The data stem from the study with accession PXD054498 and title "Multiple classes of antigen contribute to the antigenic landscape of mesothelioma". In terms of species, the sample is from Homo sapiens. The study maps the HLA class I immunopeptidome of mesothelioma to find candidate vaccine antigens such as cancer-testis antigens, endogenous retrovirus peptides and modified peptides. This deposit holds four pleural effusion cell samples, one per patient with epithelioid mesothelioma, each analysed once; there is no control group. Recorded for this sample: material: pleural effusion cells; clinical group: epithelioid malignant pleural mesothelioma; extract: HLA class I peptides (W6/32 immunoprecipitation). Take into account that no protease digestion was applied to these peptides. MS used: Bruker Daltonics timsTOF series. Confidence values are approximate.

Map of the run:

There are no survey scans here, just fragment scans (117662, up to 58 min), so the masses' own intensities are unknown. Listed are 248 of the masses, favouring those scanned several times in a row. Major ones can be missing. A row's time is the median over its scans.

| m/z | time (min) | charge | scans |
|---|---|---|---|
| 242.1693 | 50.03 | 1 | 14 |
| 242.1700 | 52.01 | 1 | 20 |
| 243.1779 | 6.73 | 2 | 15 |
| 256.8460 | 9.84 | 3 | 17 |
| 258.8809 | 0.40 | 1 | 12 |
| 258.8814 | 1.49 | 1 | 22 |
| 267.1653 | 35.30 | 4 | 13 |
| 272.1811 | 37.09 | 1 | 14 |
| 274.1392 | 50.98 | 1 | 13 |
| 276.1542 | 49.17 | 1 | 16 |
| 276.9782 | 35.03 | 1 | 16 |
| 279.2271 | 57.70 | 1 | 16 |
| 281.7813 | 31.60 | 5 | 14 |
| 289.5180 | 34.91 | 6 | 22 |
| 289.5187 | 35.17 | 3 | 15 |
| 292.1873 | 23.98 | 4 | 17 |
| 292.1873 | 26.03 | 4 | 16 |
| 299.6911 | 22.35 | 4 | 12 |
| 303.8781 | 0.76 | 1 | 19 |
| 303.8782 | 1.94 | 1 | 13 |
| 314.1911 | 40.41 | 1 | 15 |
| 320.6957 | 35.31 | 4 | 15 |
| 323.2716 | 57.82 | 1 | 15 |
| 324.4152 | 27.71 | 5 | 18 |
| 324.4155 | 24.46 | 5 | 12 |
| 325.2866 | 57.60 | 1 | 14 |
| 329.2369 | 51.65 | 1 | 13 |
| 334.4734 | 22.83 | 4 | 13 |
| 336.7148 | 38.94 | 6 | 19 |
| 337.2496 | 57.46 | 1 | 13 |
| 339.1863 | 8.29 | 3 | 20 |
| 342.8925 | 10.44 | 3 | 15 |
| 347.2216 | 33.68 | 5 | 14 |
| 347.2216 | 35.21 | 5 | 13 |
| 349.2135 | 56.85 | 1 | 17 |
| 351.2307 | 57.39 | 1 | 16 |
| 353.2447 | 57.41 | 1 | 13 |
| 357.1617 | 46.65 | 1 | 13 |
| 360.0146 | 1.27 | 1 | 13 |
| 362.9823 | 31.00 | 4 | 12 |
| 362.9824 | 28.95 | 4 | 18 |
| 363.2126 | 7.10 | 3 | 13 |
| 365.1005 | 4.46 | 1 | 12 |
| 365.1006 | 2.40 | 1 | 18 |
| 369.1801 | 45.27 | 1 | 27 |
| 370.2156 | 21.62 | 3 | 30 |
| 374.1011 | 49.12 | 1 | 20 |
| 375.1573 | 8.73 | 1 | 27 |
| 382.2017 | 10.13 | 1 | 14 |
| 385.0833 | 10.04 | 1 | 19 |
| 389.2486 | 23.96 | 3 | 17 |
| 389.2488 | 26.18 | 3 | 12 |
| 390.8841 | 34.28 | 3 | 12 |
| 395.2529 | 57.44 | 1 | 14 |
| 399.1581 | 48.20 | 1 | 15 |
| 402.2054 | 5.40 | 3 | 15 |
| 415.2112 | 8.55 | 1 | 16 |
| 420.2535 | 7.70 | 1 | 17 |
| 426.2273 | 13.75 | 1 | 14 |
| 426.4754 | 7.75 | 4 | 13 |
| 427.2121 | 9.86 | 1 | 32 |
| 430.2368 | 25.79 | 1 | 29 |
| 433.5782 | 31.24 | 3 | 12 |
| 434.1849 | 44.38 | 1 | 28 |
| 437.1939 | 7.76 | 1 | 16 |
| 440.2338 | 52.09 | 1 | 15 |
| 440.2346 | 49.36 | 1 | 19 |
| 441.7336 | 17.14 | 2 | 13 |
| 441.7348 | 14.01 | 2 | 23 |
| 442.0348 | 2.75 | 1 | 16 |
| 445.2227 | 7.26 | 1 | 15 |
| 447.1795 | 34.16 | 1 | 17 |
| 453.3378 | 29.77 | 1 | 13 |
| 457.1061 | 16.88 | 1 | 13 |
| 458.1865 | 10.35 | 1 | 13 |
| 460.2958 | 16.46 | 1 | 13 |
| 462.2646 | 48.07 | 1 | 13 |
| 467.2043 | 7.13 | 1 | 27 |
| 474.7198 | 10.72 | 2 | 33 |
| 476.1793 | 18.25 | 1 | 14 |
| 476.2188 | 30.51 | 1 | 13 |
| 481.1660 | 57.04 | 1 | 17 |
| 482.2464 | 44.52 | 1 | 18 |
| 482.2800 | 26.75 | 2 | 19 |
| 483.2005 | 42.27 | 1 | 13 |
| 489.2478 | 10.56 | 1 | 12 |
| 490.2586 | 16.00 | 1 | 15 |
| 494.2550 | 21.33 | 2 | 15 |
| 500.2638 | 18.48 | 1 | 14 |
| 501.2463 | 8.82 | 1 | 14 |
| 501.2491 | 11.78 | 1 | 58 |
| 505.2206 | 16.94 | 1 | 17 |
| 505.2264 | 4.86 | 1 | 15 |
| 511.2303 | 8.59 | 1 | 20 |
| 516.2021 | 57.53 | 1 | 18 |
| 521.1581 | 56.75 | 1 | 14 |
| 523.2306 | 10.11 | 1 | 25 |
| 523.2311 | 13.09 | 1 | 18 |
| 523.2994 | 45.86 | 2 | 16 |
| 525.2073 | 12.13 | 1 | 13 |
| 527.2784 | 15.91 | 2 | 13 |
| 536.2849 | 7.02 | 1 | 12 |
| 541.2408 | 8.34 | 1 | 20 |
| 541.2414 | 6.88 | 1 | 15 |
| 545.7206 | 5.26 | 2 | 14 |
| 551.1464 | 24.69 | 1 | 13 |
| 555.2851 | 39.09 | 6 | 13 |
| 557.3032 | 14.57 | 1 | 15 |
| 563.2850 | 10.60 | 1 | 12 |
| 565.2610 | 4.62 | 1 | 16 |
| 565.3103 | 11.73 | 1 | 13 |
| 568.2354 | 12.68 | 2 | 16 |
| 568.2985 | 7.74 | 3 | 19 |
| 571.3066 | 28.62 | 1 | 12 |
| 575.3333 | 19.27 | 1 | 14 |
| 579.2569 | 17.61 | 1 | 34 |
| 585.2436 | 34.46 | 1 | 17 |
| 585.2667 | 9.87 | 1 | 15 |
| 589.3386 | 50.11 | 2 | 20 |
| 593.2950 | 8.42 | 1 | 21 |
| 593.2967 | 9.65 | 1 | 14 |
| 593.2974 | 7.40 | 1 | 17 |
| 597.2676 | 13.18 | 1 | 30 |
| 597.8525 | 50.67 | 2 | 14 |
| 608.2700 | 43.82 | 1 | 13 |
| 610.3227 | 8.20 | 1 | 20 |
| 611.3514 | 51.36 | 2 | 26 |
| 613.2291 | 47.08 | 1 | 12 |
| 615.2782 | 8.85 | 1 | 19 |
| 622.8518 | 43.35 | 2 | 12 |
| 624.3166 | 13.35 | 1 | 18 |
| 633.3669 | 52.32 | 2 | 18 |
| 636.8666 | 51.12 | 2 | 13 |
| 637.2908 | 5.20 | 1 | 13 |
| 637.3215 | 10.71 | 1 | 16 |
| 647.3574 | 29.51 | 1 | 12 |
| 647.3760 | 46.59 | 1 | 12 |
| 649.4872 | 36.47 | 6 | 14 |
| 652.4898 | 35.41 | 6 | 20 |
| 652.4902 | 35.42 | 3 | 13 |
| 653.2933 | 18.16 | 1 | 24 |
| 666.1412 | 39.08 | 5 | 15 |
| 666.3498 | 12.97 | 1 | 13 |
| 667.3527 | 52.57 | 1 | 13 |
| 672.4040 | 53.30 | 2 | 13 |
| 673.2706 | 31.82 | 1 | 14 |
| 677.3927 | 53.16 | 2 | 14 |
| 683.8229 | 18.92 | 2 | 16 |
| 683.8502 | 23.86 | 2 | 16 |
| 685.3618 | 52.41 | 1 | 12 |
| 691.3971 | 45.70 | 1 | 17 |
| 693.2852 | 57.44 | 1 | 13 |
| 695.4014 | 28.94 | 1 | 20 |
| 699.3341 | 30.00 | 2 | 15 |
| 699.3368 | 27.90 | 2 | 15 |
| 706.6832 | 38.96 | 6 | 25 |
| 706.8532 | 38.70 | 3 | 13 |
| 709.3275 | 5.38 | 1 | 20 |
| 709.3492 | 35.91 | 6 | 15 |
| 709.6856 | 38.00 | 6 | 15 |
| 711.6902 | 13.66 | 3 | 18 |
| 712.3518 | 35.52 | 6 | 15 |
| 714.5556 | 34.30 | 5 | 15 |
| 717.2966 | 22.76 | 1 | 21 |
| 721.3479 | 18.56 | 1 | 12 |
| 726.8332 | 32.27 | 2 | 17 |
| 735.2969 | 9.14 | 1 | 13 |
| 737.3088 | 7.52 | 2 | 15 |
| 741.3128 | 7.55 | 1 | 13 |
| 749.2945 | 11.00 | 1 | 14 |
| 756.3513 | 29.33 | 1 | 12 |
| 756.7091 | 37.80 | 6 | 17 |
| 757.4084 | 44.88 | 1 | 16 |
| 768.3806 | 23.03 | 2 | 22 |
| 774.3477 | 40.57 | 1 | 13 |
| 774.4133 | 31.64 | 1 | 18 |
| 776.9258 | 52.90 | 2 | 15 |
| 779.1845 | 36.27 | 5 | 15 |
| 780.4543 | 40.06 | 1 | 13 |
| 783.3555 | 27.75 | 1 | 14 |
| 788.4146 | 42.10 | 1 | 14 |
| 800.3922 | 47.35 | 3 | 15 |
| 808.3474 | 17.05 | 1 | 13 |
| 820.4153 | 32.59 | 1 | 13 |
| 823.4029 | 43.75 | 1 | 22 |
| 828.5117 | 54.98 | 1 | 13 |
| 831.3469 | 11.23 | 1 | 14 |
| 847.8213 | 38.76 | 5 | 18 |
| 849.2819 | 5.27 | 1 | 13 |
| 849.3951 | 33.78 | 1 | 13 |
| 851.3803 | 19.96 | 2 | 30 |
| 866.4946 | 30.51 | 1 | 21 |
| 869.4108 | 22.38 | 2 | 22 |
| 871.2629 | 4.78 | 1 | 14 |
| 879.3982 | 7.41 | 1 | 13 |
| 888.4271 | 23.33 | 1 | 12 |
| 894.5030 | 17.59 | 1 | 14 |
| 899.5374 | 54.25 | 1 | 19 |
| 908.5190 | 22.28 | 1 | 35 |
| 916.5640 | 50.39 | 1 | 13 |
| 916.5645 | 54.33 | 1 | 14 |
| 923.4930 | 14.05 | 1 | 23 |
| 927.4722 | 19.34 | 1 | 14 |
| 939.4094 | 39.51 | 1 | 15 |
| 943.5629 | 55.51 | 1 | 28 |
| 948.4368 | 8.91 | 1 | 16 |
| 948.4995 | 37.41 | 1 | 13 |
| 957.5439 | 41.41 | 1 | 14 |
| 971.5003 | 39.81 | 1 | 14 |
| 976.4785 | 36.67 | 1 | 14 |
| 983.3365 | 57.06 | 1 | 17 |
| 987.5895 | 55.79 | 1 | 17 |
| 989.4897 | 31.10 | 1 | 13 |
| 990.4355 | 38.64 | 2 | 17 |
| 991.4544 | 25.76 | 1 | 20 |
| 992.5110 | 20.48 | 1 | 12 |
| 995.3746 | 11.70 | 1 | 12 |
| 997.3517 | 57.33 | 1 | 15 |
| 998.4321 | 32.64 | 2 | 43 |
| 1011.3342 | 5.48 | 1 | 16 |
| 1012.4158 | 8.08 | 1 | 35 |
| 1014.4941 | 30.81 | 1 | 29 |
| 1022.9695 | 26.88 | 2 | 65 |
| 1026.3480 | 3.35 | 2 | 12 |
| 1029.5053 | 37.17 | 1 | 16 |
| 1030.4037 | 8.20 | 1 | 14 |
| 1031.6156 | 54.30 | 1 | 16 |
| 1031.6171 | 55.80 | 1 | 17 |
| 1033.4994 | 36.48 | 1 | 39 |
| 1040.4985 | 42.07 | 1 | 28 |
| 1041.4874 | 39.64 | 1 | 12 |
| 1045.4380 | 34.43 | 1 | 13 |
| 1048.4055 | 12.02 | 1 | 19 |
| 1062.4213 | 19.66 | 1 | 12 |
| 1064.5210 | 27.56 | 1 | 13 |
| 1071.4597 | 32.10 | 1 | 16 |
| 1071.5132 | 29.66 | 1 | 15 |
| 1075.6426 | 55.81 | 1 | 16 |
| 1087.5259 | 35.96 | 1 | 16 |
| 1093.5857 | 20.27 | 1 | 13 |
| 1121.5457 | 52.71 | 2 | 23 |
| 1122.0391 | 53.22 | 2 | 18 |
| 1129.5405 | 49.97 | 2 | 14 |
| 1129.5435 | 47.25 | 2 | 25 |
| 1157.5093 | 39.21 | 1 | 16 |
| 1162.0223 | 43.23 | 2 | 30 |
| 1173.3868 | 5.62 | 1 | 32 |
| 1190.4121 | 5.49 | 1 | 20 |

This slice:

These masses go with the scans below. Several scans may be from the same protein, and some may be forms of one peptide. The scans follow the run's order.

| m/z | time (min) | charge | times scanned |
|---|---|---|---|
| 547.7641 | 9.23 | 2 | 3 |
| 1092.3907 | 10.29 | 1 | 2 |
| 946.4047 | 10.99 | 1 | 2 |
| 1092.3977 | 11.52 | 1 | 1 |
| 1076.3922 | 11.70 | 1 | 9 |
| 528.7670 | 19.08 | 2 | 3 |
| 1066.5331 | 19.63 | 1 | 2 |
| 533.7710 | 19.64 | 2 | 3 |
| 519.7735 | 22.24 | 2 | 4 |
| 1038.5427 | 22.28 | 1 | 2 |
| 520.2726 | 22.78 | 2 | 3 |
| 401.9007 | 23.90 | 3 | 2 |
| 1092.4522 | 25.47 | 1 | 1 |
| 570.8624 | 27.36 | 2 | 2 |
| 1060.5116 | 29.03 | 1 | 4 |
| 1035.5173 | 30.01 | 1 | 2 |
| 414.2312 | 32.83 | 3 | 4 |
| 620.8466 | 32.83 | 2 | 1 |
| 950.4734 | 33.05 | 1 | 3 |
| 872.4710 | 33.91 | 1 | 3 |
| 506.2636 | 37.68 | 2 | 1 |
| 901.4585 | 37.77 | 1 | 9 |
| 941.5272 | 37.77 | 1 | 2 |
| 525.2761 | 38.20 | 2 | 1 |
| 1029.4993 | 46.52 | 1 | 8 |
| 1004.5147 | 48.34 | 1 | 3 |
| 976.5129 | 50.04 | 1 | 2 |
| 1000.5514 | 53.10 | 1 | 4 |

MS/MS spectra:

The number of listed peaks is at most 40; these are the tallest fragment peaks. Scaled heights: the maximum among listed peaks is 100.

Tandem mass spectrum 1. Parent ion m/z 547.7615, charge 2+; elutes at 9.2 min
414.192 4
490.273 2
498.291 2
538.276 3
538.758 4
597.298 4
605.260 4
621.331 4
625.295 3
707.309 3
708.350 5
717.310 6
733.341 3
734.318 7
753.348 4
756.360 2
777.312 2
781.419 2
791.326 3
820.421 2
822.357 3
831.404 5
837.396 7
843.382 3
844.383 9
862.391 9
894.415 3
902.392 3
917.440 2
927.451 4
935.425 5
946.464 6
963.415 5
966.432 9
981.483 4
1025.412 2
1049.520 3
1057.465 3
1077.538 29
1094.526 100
Candidate: KEESMKETL (0.90)
From: Putative dehydrogenase/reductase SDR family member 4-like 1 (DHRS4L1, P0CG22) (or a close relative)
Fragment matches:
490.273 → y4+
621.331 → y5+
708.350 → y6+
837.396 → y7+
966.432 → y8+
605.260 → b5+
733.341 → b6+
862.391 → b7+
963.415 → b8+
844.383 → b7-H2O+
935.425 → a8+
538.758 → prec-H2O++
1094.526 → prec+

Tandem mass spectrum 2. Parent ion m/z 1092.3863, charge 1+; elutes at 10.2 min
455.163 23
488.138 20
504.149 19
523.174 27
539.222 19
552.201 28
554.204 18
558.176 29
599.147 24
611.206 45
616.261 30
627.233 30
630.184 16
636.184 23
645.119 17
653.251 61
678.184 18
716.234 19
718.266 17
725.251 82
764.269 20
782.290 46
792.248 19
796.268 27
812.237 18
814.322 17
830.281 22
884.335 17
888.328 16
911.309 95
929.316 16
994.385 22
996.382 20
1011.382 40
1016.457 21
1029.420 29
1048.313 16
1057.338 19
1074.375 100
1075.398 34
Candidate: YM[Oxidation]ENGGGGEY (0.99)
From: Complement C1s subcomponent (C1S, P09871)
Fragment matches:
539.222 → y6+
653.251 → y7+
929.316 → y9+
554.204 → b4+
611.206 → b5+
725.251 → b7+
782.290 → b8+
911.309 → b9+
718.266 → b8-CH4SO+
764.269 → b8-H2O+
1074.375 → prec-H2O+
1075.398 → prec-NH3+

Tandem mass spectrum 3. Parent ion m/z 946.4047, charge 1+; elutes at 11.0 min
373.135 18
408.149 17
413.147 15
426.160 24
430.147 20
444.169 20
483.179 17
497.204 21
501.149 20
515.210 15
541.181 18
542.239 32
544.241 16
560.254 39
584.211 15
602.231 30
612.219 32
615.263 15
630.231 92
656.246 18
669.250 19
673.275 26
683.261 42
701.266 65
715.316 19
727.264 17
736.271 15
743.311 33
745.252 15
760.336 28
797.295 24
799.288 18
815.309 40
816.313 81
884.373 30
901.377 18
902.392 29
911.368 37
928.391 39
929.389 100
Candidate: GEAEGGEANL (0.98)
From: Set1/Ash2 histone methyltransferase complex subunit ASH2 (ASH2L, Q9UBL3)
Fragment matches:
760.336 → y8+
444.169 → b5+
630.231 → b7+
701.266 → b8+
815.309 → b9+
743.311 → y8-NH3+
426.160 → b5-H2O+
483.179 → b6-H2O+
612.219 → b7-H2O+
683.261 → b8-H2O+
797.295 → b9-H2O+
602.231 → a7+
673.275 → a8+
928.391 → prec-H2O+
373.135 → int EGGE

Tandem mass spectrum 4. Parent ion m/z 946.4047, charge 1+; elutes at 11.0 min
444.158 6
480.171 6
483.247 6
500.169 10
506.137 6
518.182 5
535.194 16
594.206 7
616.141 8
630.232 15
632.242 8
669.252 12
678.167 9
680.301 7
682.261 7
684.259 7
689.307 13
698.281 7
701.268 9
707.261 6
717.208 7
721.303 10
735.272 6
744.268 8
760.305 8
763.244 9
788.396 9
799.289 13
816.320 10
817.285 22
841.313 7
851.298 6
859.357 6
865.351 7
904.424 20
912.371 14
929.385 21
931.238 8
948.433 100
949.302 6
The same precursor as scan 3 and at about the same time. The peaks in common include scan 3's b5+, b7+ and b8+.
Candidate: GEAEGGEANL (0.90)
From: Set1/Ash2 histone methyltransferase complex subunit ASH2 (ASH2L, Q9UBL3)
Fragment matches:
689.307 → y7+
444.158 → b5+
630.232 → b7+
701.268 → b8+
929.385 → prec-NH3+

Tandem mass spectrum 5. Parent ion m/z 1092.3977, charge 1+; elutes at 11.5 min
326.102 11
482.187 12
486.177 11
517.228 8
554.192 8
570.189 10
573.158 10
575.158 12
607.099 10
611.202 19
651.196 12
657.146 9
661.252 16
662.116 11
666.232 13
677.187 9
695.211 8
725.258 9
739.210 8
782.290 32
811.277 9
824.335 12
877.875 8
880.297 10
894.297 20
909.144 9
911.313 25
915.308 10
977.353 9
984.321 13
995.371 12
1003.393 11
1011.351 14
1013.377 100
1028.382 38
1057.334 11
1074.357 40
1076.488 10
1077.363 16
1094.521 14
Same precursor as scan 2. Shared peaks include scan 2's b4+, b5+, b7+, b8+ and b9+.
Candidate: YM[Oxidation]ENGGGGEY (0.90)
From: Complement C1s subcomponent (C1S, P09871)
Fragment matches:
482.187 → y5+
554.192 → b4+
611.202 → b5+
725.258 → b7+
782.290 → b8+
911.313 → b9+
651.196 → b6-NH3+
661.252 → b7-CH4SO+
894.297 → b9-NH3+
1028.382 → prec-CH4SO+
1074.357 → prec-H2O+

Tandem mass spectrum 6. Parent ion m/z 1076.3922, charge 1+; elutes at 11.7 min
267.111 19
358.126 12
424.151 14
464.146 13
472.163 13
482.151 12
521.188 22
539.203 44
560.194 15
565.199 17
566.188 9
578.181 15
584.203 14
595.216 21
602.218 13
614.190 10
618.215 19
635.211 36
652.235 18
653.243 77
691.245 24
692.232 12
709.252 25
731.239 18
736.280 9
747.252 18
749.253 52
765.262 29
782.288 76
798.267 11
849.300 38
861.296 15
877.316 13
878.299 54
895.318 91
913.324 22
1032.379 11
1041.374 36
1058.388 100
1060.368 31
Compared with scan 2, this peptide measures about 15.99 Da lighter. The peaks in common include scan 2's y7+. Shifted by that mass: scan 2's b5+ to 595.216, b7+ to 709.252, b9+ to 895.318, y9+ to 913.324.
Candidate: YMENGGGGEY (0.99)
From: Complement C1s subcomponent (C1S, P09871)
Fragment matches:
539.203 → y6+
653.243 → y7+
782.288 → y8+
913.324 → y9+
424.151 → b3+
595.216 → b5+
652.235 → b6+
709.252 → b7+
895.318 → b9+
521.188 → y6-H2O+
765.262 → y8-NH3+
578.181 → b5-NH3+
635.211 → b6-NH3+
691.245 → b7-H2O+
692.232 → b7-NH3+
749.253 → b8-NH3+
877.316 → b9-H2O+
878.299 → b9-NH3+
267.111 → a2+
1058.388 → prec-H2O+

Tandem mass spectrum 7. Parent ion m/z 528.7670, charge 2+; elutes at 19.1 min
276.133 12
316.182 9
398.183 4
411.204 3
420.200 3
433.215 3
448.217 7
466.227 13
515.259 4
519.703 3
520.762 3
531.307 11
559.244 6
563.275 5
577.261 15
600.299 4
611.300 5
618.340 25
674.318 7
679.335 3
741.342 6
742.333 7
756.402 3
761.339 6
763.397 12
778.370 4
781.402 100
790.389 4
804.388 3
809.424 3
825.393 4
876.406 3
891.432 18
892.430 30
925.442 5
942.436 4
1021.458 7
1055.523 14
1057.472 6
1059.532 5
Candidate: FQYSKSPSL (0.99)
From: Centrosomal protein of 95 kDa (CEP95, Q96GE4)
Fragment matches:
316.182 → y3+
531.307 → y5+
618.340 → y6+
781.402 → y7+
276.133 → b2+
741.342 → b6+
925.442 → b8+
763.397 → y7-H2O+
891.432 → y8-H2O+
892.430 → y8-NH3+
411.204 → a3+
466.227 → int YSKS

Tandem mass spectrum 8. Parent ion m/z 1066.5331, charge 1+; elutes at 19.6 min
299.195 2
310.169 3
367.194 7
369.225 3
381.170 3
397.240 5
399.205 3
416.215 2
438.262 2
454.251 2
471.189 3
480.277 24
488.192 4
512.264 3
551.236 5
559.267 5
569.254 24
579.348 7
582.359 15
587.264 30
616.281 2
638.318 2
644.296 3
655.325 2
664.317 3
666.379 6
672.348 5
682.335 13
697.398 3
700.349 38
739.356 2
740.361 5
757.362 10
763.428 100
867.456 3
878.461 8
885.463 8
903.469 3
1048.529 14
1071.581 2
Candidate: STDPSVLGKY (0.99)
From: Transcription factor HES-1 (HES1, Q14469)
Fragment matches:
310.169 → y2+
367.194 → y3+
480.277 → y4+
579.348 → y5+
666.379 → y6+
763.428 → y7+
878.461 → y8+
488.192 → b5+
587.264 → b6+
700.349 → b7+
757.362 → b8+
885.463 → b9+
569.254 → b6-H2O+
682.335 → b7-H2O+
739.356 → b8-H2O+
867.456 → b9-H2O+
559.267 → a6+
672.348 → a7+
1048.529 → prec-H2O+
397.240 → int PSVL
582.359 → int PSVLGK

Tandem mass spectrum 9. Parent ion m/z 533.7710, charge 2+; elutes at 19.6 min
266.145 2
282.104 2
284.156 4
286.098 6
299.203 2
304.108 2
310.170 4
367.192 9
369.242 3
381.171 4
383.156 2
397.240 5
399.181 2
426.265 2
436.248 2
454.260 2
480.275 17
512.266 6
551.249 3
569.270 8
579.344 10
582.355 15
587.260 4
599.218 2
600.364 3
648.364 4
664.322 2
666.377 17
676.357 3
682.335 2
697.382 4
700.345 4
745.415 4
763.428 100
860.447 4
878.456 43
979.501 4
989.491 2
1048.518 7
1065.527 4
The same neutral mass as scan 8, in a different charge state and at about the same time. Shared peaks include that scan's b7+, y2+, y3+, y4+, y5+, y6+, y7+ and y8+.
Candidate: STDPSVLGKY (0.99)
From: Transcription factor HES-1 (HES1, Q14469)
Fragment matches:
310.170 → y2+
367.192 → y3+
480.275 → y4+
579.344 → y5+
666.377 → y6+
763.428 → y7+
878.456 → y8+
979.501 → y9+
304.108 → b3+
587.260 → b6+
700.345 → b7+
648.364 → y6-H2O+
745.415 → y7-H2O+
860.447 → y8-H2O+
286.098 → b3-H2O+
383.156 → b4-H2O+
682.335 → b7-H2O+
266.145 → int PSV-H2O
284.156 → int PSV
299.203 → int LGK
397.240 → int PSVL
399.181 → int DPSV
454.260 → int PSVLG
582.355 → int PSVLGK

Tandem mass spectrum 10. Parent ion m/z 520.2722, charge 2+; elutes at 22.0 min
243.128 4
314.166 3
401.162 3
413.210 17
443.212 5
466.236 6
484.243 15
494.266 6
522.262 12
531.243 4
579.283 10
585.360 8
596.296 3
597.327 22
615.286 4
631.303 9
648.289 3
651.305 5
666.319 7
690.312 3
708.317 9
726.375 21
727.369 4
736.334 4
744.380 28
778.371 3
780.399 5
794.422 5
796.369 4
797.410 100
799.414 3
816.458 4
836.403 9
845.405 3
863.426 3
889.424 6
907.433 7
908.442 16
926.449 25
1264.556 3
Candidate: LEAEIAHGSL (0.99)
From: EKC/KEOPS complex subunit LAGE3 (LAGE3, Q14657)
Fragment matches:
413.210 → y4+
484.243 → y5+
597.327 → y6+
726.375 → y7+
797.410 → y8+
926.449 → y9+
243.128 → b2+
314.166 → b3+
443.212 → b4+
908.442 → b9+
466.236 → y5-H2O+
727.369 → y7+ iso1

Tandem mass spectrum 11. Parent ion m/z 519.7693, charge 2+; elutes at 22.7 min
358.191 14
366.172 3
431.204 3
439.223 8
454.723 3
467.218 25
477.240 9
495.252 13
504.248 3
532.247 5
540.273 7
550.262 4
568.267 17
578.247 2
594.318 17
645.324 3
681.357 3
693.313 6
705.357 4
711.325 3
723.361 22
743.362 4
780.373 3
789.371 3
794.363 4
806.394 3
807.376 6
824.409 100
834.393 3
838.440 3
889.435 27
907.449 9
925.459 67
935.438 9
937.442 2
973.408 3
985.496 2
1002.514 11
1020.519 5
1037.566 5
Candidate: LTTEVHPEL (0.99)
From: Endoplasmic reticulum-Golgi intermediate compartment protein 3 (ERGIC3, Q9Y282)
Fragment matches:
358.191 → y3+
495.252 → y4+
594.318 → y5+
723.361 → y6+
824.409 → y7+
925.459 → y8+
681.357 → b6+
907.449 → b8+
477.240 → y4-H2O+
705.357 → y6-H2O+
806.394 → y7-H2O+
889.435 → b8-H2O+
366.172 → int EVH
431.204 → int TTEV
467.218 → int TEVH

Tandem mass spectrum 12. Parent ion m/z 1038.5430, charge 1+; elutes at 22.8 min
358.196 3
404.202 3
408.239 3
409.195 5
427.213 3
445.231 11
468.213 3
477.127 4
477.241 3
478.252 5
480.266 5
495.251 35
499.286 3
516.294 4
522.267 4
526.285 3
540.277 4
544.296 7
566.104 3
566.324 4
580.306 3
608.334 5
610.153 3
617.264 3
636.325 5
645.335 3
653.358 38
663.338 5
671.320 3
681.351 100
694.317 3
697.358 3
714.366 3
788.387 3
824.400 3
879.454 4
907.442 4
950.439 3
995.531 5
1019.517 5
The same neutral mass as scan 11, at another charge and at about the same time. The peaks in common include that scan's b6+, b8+, y3+, y4+ and y7+.
Candidate: LTTEVHPEL (0.99)
From: Endoplasmic reticulum-Golgi intermediate compartment protein 3 (ERGIC3, Q9Y282)
Fragment matches:
358.196 → y3+
495.251 → y4+
824.400 → y7+
445.231 → b4+
544.296 → b5+
681.351 → b6+
907.442 → b8+
477.241 → y4-H2O+
427.213 → b4-H2O+
526.285 → b5-H2O+
663.338 → b6-H2O+
516.294 → a5+
653.358 → a6+
879.454 → a8+

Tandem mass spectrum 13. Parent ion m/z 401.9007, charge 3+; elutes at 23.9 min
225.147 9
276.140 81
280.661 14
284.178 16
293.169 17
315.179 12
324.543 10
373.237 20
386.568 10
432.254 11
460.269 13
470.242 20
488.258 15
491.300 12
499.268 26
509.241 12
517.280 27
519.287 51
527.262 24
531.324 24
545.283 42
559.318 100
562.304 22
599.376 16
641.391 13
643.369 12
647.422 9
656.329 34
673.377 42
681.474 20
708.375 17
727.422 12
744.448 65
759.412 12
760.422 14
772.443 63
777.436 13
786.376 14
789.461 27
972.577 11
Candidate: RLMSGKVKVW (0.90)
From: Heterogeneous nuclear ribonucleoprotein Q (SYNCRIP, O60506) (or a close relative)
Fragment matches:
432.254 → y3+
531.324 → y4+
488.258 → b4+
545.283 → b5+
673.377 → b6+
772.443 → b7+
470.242 → b4-H2O+
527.262 → b5-H2O+
491.300 → b9-H2O++
373.237 → a3+
460.269 → a4+
517.280 → a5+
744.448 → a7+

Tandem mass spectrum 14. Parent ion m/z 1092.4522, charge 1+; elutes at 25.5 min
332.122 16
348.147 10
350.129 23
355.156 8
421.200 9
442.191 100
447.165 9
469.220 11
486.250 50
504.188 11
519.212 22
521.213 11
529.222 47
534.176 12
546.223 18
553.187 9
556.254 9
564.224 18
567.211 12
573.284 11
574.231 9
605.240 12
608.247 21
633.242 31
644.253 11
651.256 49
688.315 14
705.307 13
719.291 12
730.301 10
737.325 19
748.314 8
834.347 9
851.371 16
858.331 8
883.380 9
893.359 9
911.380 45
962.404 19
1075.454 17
Candidate: FSDVDSPYY (0.95)
From: Cell division cycle-associated protein 4 (CDCA4, Q9BXL8)
Fragment matches:
442.191 → y3+
529.222 → y4+
644.253 → y5+
858.331 → y7+
350.129 → b3+
564.224 → b5+
651.256 → b6+
748.314 → b7+
911.380 → b8+
546.223 → b5-H2O+
633.242 → b6-H2O+
730.301 → b7-H2O+
893.359 → b8-H2O+
883.380 → a8+
348.147 → int SPY

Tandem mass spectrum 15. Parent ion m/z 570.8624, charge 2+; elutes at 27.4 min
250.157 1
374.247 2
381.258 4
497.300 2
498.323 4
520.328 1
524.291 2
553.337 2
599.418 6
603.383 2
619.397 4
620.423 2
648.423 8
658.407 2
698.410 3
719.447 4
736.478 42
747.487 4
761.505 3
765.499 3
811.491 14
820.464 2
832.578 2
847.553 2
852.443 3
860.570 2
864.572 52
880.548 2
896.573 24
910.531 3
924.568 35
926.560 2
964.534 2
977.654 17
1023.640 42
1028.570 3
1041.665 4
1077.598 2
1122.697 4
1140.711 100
Candidate: YLKHRLIVV (0.99)
From: Signal transducer and activator of transcription 2 (STAT2, P52630)
Fragment matches:
599.418 → y5+
736.478 → y6+
864.572 → y7+
977.654 → y8+
698.410 → b5+
811.491 → b6+
924.568 → b7+
1023.640 → b8+
719.447 → y6-NH3+
847.553 → y7-NH3+
524.291 → b4-H2O+
896.573 → a7+
1140.711 → prec+
520.328 → int HRLI

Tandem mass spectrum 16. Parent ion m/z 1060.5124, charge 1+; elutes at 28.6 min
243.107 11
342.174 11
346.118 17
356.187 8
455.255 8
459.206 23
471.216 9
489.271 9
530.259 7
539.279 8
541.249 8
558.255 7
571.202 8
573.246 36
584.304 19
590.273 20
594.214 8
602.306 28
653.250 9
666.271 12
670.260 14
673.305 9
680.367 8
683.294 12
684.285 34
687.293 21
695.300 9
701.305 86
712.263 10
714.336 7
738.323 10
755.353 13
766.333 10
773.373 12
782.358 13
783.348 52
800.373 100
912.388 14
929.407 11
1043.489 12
Candidate: SEEINQVEL (0.99)
From: SH3 domain-binding protein 5-like (SH3BP5L, Q7L8J4)
Fragment matches:
602.306 → y5+
346.118 → b3+
459.206 → b4+
573.246 → b5+
701.305 → b6+
800.373 → b7+
929.407 → b8+
584.304 → y5-H2O+
683.294 → b6-H2O+
684.285 → b6-NH3+
782.358 → b7-H2O+
783.348 → b7-NH3+
912.388 → b8-NH3+
673.305 → a6+
1043.489 → prec-NH3+
243.107 → int NQ
342.174 → int NQV
356.187 → int INQ
455.255 → int INQV
471.216 → int NQVE

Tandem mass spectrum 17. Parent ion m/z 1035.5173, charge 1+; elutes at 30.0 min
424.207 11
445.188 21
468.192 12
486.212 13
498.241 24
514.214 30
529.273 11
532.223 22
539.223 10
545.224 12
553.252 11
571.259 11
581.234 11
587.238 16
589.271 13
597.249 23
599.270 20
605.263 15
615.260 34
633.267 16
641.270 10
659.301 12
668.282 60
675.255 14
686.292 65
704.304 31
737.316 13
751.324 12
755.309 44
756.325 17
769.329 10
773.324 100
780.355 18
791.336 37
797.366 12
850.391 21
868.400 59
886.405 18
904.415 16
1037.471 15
Candidate: SEVESTASIL (0.99)
From: Catenin delta-1 (CTNND1, O60716)
Fragment matches:
445.188 → b4+
532.223 → b5+
633.267 → b6+
704.304 → b7+
791.336 → b8+
904.415 → b9+
514.214 → b5-H2O+
615.260 → b6-H2O+
686.292 → b7-H2O+
773.324 → b8-H2O+
886.405 → b9-H2O+

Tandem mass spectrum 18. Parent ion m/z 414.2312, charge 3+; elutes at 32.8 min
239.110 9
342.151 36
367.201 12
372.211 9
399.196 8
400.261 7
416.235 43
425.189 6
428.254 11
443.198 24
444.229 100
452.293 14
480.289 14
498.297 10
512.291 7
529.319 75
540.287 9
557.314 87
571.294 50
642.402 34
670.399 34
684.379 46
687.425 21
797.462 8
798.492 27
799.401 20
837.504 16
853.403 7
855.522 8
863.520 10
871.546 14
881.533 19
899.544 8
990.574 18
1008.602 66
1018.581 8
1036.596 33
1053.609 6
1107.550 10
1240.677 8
Candidate: RTWLLKTHW (0.99)
From: Fermitin family homolog 2 (FERMT2, Q96AC1)
Fragment matches:
342.151 → y2+
443.198 → y3+
571.294 → y4+
684.379 → y5+
797.462 → y6+
444.229 → b3+
557.314 → b4+
670.399 → b5+
798.492 → b6+
899.544 → b7+
1036.596 → b8+
425.189 → y3-H2O+
540.287 → b4-NH3+
881.533 → b7-H2O+
1018.581 → b8-H2O+
416.235 → a3+
529.319 → a4+
642.402 → a5+
871.546 → a7+
1008.602 → a8+
1240.677 → prec+
239.110 → int TH
367.201 → int KTH
480.289 → int LKTH

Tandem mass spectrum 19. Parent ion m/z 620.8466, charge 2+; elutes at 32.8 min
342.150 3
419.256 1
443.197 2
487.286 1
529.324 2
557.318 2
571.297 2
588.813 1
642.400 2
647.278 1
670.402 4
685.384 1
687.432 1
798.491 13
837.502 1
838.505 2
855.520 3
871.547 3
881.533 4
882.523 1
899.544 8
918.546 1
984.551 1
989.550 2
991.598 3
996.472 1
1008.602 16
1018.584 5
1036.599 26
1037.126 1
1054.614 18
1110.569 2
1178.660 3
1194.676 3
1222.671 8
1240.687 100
The same neutral mass as scan 18, at another charge and at about the same time. The peaks in common include that scan's b4+, b5+, b6+, b7+, b8+, y2+, y3+ and y4+.
Candidate: RTWLLKTHW (0.99)
From: Fermitin family homolog 2 (FERMT2, Q96AC1)
Fragment matches:
342.150 → y2+
443.197 → y3+
571.297 → y4+
557.318 → b4+
670.402 → b5+
798.491 → b6+
899.544 → b7+
1036.599 → b8+
881.533 → b7-H2O+
882.523 → b7-NH3+
1018.584 → b8-H2O+
529.324 → a4+
642.400 → a5+
871.547 → a7+
1008.602 → a8+
1240.687 → prec+

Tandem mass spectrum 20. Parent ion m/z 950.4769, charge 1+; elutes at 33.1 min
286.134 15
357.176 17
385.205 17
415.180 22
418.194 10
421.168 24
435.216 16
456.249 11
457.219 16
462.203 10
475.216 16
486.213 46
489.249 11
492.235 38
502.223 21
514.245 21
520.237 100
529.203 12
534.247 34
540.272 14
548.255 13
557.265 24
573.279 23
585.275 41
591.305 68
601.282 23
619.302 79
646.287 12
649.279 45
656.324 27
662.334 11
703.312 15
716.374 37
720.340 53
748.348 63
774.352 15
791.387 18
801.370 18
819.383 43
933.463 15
Candidate: SADFVVEAI (0.80); YAVGEVEAL (0.10)
Fragment matches (top candidate):
421.168 → b4+
520.237 → b5+
619.302 → b6+
748.348 → b7+
819.383 → b8+
502.223 → b5-H2O+
801.370 → b8-H2O+
492.235 → a5+
591.305 → a6+
791.387 → a8+
933.463 → prec-NH3+

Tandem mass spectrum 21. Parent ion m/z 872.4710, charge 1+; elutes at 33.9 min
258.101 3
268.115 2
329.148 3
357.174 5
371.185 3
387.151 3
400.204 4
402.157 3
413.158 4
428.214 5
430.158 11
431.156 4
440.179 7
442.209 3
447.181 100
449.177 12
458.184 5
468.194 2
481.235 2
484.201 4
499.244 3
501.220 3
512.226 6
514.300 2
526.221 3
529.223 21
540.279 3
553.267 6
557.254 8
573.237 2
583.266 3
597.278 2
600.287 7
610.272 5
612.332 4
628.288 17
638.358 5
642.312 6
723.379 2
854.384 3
Candidate: AEAGEAVLL (0.90); EQAEALVL (0.05)
From: Uncharacterized protein KIAA2013 (KIAA2013, Q8IYS2)
Fragment matches (top candidate):
329.148 → b4+
458.184 → b5+
529.223 → b6+
628.288 → b7+
440.179 → b5-H2O+
610.272 → b7-H2O+
723.379 → b8-H2O+
357.174 → int GEAV
387.151 → int EAGE

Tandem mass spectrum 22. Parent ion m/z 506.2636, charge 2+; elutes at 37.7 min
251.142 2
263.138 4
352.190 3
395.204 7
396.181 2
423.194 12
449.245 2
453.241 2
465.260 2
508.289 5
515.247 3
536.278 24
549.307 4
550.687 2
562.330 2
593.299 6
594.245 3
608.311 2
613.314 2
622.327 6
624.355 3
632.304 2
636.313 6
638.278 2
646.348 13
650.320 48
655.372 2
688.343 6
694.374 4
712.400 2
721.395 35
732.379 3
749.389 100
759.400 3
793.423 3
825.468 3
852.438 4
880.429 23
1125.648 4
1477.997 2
Candidate: GEVHIGGVML (0.99)
From: Fermitin family homolog 2 (FERMT2, Q96AC1)
Fragment matches:
263.138 → y2+
825.468 → y8+
423.194 → b4+
536.278 → b5+
593.299 → b6+
650.320 → b7+
749.389 → b8+
880.429 → b9+
632.304 → b7-H2O+
395.204 → a4+
508.289 → a5+
622.327 → a7+
721.395 → a8+
852.438 → a9+

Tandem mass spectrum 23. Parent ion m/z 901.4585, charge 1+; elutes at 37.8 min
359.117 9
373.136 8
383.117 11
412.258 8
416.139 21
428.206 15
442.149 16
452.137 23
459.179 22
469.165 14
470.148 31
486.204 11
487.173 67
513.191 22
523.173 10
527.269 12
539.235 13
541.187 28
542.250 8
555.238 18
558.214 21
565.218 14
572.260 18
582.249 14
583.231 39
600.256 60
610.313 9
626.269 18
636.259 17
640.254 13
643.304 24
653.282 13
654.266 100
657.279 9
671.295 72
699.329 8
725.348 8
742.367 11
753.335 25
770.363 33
Candidate: NEDGALAVL (0.98)
From: Heterogeneous nuclear ribonucleoprotein Q (SYNCRIP, O60506)
Fragment matches:
359.117 → b3+
416.139 → b4+
487.173 → b5+
600.256 → b6+
671.295 → b7+
770.363 → b8+
469.165 → b5-H2O+
470.148 → b5-NH3+
582.249 → b6-H2O+
583.231 → b6-NH3+
653.282 → b7-H2O+
654.266 → b7-NH3+
753.335 → b8-NH3+
459.179 → a5+
572.260 → a6+
643.304 → a7+
742.367 → a8+
373.136 → int EDGA

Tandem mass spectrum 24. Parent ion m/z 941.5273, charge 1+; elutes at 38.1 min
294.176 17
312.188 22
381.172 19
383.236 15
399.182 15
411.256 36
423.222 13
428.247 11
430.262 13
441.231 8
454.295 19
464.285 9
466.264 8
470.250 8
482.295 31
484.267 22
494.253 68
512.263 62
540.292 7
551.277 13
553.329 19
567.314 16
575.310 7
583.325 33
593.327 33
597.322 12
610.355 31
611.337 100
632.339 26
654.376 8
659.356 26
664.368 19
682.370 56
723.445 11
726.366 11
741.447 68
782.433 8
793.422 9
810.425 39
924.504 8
Candidate: AEPTIVAQL (0.99)
From: Thiamine-triphosphatase (THTPA, Q9BU02)
Fragment matches:
430.262 → y4+
741.447 → y7+
399.182 → b4+
512.263 → b5+
611.337 → b6+
682.370 → b7+
810.425 → b8+
723.445 → y7-H2O+
381.172 → b4-H2O+
494.253 → b5-H2O+
593.327 → b6-H2O+
664.368 → b7-H2O+
484.267 → a5+
654.376 → a7+
782.433 → a8+
924.504 → prec-NH3+
294.176 → int PTI-H2O
312.188 → int PTI
411.256 → int PTIV
441.231 → int EPTI
482.295 → int PTIVA
610.355 → int PTIVAQ

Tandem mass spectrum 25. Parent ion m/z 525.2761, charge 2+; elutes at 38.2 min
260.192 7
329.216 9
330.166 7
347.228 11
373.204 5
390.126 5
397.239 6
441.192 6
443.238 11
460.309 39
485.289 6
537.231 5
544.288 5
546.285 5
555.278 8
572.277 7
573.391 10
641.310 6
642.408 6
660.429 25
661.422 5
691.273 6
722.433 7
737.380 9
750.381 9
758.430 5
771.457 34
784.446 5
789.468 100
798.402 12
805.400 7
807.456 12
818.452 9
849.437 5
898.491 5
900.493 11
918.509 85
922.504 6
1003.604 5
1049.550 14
Candidate: MEESLLSKL (0.99)
From: Phosphatidylinositol 4-kinase alpha (PI4KA, P42356)
Fragment matches:
260.192 → y2+
347.228 → y3+
460.309 → y4+
573.391 → y5+
660.429 → y6+
789.468 → y7+
918.509 → y8+
390.126 → b3+
329.216 → y3-H2O+
642.408 → y6-H2O+
771.457 → y7-H2O+
900.493 → y8-H2O+
1049.550 → prec+
330.166 → int ESL
661.422 → y6+ iso1

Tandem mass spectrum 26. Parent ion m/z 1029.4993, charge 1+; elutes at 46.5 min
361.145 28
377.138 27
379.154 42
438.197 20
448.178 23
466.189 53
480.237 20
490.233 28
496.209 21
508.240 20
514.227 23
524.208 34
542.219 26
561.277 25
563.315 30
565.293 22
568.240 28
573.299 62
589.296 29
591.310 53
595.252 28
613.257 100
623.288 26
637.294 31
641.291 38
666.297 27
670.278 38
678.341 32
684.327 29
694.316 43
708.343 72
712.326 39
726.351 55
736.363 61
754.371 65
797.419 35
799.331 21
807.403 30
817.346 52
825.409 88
Candidate: IVFSGSYAW (0.99)
From: Type-1 angiotensin II receptor-associated protein (AGTRAP, Q6RW13)
Fragment matches:
670.278 → y6+
817.346 → y7+
591.310 → b6+
754.371 → b7+
825.409 → b8+
799.331 → y7-H2O+
573.299 → b6-H2O+
736.363 → b7-H2O+
807.403 → b8-H2O+
563.315 → a6+
797.419 → a8+
379.154 → int FSGS

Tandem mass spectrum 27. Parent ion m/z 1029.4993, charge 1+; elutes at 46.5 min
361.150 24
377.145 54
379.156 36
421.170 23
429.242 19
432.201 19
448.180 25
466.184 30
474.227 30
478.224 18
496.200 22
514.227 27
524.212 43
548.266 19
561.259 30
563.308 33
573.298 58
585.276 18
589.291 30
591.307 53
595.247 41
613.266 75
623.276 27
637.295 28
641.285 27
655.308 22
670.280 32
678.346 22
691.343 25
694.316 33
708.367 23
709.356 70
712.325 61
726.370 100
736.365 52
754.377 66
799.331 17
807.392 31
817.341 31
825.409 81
Same precursor as scan 26 and at about the same time. The peaks in common include scan 26's b6+, b7+, b8+, y6+ and y7+.
Candidate: IVFSGSYAW (0.99)
From: Type-1 angiotensin II receptor-associated protein (AGTRAP, Q6RW13)
Fragment matches:
670.280 → y6+
817.341 → y7+
591.307 → b6+
754.377 → b7+
825.409 → b8+
799.331 → y7-H2O+
429.242 → b4-H2O+
573.298 → b6-H2O+
736.365 → b7-H2O+
807.392 → b8-H2O+
563.308 → a6+
726.370 → a7+
379.156 → int FSGS

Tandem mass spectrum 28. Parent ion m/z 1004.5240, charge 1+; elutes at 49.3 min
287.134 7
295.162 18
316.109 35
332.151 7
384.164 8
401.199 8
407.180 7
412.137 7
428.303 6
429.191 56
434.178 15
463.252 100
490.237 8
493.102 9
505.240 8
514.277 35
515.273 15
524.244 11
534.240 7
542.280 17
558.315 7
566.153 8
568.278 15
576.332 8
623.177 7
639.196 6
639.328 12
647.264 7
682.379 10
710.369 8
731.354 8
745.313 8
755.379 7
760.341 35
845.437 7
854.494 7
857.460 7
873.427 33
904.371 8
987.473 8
Candidate: GEEILPAYL (0.99)
From: Ral GTPase-activating protein subunit beta (RALGAPB, Q86X10)
Fragment matches:
295.162 → y2+
463.252 → y4+
576.332 → y5+
316.109 → b3+
429.191 → b4+
542.280 → b5+
639.328 → b6+
710.369 → b7+
873.427 → b8+
401.199 → a4+
514.277 → a5+
682.379 → a7+
845.437 → a8+
987.473 → prec-NH3+
332.151 → int PAY
515.273 → a5+ iso1

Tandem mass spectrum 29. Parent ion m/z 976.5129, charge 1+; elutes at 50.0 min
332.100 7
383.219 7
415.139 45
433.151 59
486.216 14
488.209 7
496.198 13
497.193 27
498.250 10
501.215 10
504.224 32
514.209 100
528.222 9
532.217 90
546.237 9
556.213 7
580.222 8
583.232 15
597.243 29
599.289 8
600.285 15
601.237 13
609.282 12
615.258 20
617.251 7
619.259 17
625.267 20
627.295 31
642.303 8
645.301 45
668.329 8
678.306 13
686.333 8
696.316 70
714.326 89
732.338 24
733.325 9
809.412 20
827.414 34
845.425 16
Candidate: SEDTVISIL (0.99)
From: Catenin delta-1 (CTNND1, O60716)
Fragment matches:
332.100 → b3+
433.151 → b4+
532.217 → b5+
645.301 → b6+
732.338 → b7+
845.425 → b8+
415.139 → b4-H2O+
514.209 → b5-H2O+
627.295 → b6-H2O+
714.326 → b7-H2O+
827.414 → b8-H2O+
504.224 → a5+

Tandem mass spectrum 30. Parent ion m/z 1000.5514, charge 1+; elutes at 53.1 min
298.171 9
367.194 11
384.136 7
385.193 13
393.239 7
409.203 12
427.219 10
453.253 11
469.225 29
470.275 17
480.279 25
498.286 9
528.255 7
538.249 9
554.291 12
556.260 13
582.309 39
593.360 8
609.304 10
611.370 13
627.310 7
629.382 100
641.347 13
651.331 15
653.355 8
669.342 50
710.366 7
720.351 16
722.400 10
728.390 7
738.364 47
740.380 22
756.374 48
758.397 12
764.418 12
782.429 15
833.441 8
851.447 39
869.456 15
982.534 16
Candidate: LEEPLSSIL (0.99)
From: Ubiquitin carboxyl-terminal hydrolase 11 (USP11, P51784)
Fragment matches:
629.382 → y6+
469.225 → b4+
582.309 → b5+
669.342 → b6+
756.374 → b7+
869.456 → b8+
611.370 → y6-H2O+
651.331 → b6-H2O+
738.364 → b7-H2O+
851.447 → b8-H2O+
641.347 → a6+
982.534 → prec-H2O+
298.171 → int PLS
427.219 → int EPLS
498.286 → int PLSSI

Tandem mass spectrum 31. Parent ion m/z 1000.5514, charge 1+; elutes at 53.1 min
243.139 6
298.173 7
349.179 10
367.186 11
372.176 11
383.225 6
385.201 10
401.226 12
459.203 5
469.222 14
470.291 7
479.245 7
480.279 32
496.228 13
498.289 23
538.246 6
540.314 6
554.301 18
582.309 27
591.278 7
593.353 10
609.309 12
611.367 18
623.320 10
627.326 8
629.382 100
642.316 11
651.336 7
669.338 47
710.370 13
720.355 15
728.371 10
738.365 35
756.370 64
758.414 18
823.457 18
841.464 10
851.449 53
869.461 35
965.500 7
The same precursor as scan 30 and at about the same time. Shared peaks include that scan's b4+, b5+, b6+, b7+, b8+ and y6+.
Candidate: LEEPLSSIL (0.99)
From: Ubiquitin carboxyl-terminal hydrolase 11 (USP11, P51784)
Fragment matches:
629.382 → y6+
758.414 → y7+
243.139 → b2+
372.176 → b3+
469.222 → b4+
582.309 → b5+
669.338 → b6+
756.370 → b7+
869.461 → b8+
401.226 → y4-H2O+
611.367 → y6-H2O+
651.336 → b6-H2O+
738.365 → b7-H2O+
851.449 → b8-H2O+
728.371 → a7+
841.464 → a8+
298.173 → int PLS
385.201 → int PLSS
498.289 → int PLSSI

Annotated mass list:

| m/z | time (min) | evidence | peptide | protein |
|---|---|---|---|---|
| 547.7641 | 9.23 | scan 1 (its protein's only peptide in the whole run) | KEESMKETL | DHRS4L1 (or a close relative) (rests on one peptide) |
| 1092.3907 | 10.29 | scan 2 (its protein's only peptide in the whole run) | YM[Oxidation]ENGGGGEY | C1S (rests on one peptide) |
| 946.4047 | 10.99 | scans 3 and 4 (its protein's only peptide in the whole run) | GEAEGGEANL | ASH2L (rests on one peptide) |
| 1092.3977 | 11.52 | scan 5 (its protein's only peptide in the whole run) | YM[Oxidation]ENGGGGEY | C1S (rests on one peptide) |
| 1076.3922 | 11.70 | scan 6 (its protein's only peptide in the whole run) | YMENGGGGEY | C1S (rests on one peptide) |
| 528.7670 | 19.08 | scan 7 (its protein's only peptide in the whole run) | FQYSKSPSL | CEP95 (rests on one peptide) |
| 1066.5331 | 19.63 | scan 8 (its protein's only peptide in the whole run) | STDPSVLGKY | HES1 (rests on one peptide) |
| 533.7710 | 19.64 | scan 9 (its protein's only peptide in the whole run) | STDPSVLGKY | HES1 (rests on one peptide) |
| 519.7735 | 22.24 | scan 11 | LTTEVHPEL | ERGIC3 |
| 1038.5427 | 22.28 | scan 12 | LTTEVHPEL | ERGIC3 |
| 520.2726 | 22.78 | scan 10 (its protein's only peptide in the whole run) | LEAEIAHGSL | LAGE3 (rests on one peptide) |
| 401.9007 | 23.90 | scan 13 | RLMSGKVKVW | SYNCRIP (or a close relative) |
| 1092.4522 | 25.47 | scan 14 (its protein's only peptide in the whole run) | FSDVDSPYY | CDCA4 (rests on one peptide) |
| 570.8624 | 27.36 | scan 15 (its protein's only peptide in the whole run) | YLKHRLIVV | STAT2 (rests on one peptide) |
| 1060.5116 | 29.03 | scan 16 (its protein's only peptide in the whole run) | SEEINQVEL | SH3BP5L (rests on one peptide) |
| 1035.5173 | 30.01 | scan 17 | SEVESTASIL | CTNND1 |
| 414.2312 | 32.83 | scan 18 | RTWLLKTHW | FERMT2 |
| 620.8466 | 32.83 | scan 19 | RTWLLKTHW | FERMT2 |
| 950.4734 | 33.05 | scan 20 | SADFVVEAI (uncertain) | - |
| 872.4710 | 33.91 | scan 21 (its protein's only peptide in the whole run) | AEAGEAVLL | KIAA2013 (rests on one peptide) |
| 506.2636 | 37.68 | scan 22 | GEVHIGGVML | FERMT2 |
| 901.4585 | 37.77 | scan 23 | NEDGALAVL | SYNCRIP |
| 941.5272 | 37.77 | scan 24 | AEPTIVAQL | THTPA |
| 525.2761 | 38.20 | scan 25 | MEESLLSKL | PI4KA |
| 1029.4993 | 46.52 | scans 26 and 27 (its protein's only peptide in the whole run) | IVFSGSYAW | AGTRAP (rests on one peptide) |
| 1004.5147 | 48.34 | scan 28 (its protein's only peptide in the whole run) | GEEILPAYL | RALGAPB (rests on one peptide) |
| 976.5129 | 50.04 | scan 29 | SEDTVISIL | CTNND1 |
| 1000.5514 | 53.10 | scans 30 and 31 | LEEPLSSIL | USP11 |

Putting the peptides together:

- Scans 13 and 23: 2 peptides of Heterogeneous nuclear ribonucleoprotein Q (SYNCRIP, O60506). These scans cover residues 69-77 and 305-314 of its 623 residues. 1 of the peptides could also come from a close relative.
- Scans 17 and 29: 2 peptides of Catenin delta-1 (CTNND1, O60716). These scans cover residues 4-13 and 771-779 of its 968 residues.
- Scans 18, 19 and 22: 2 peptides of Fermitin family homolog 2 (FERMT2, Q96AC1). These scans cover residues 37-46 and 69-77 of its 680 residues.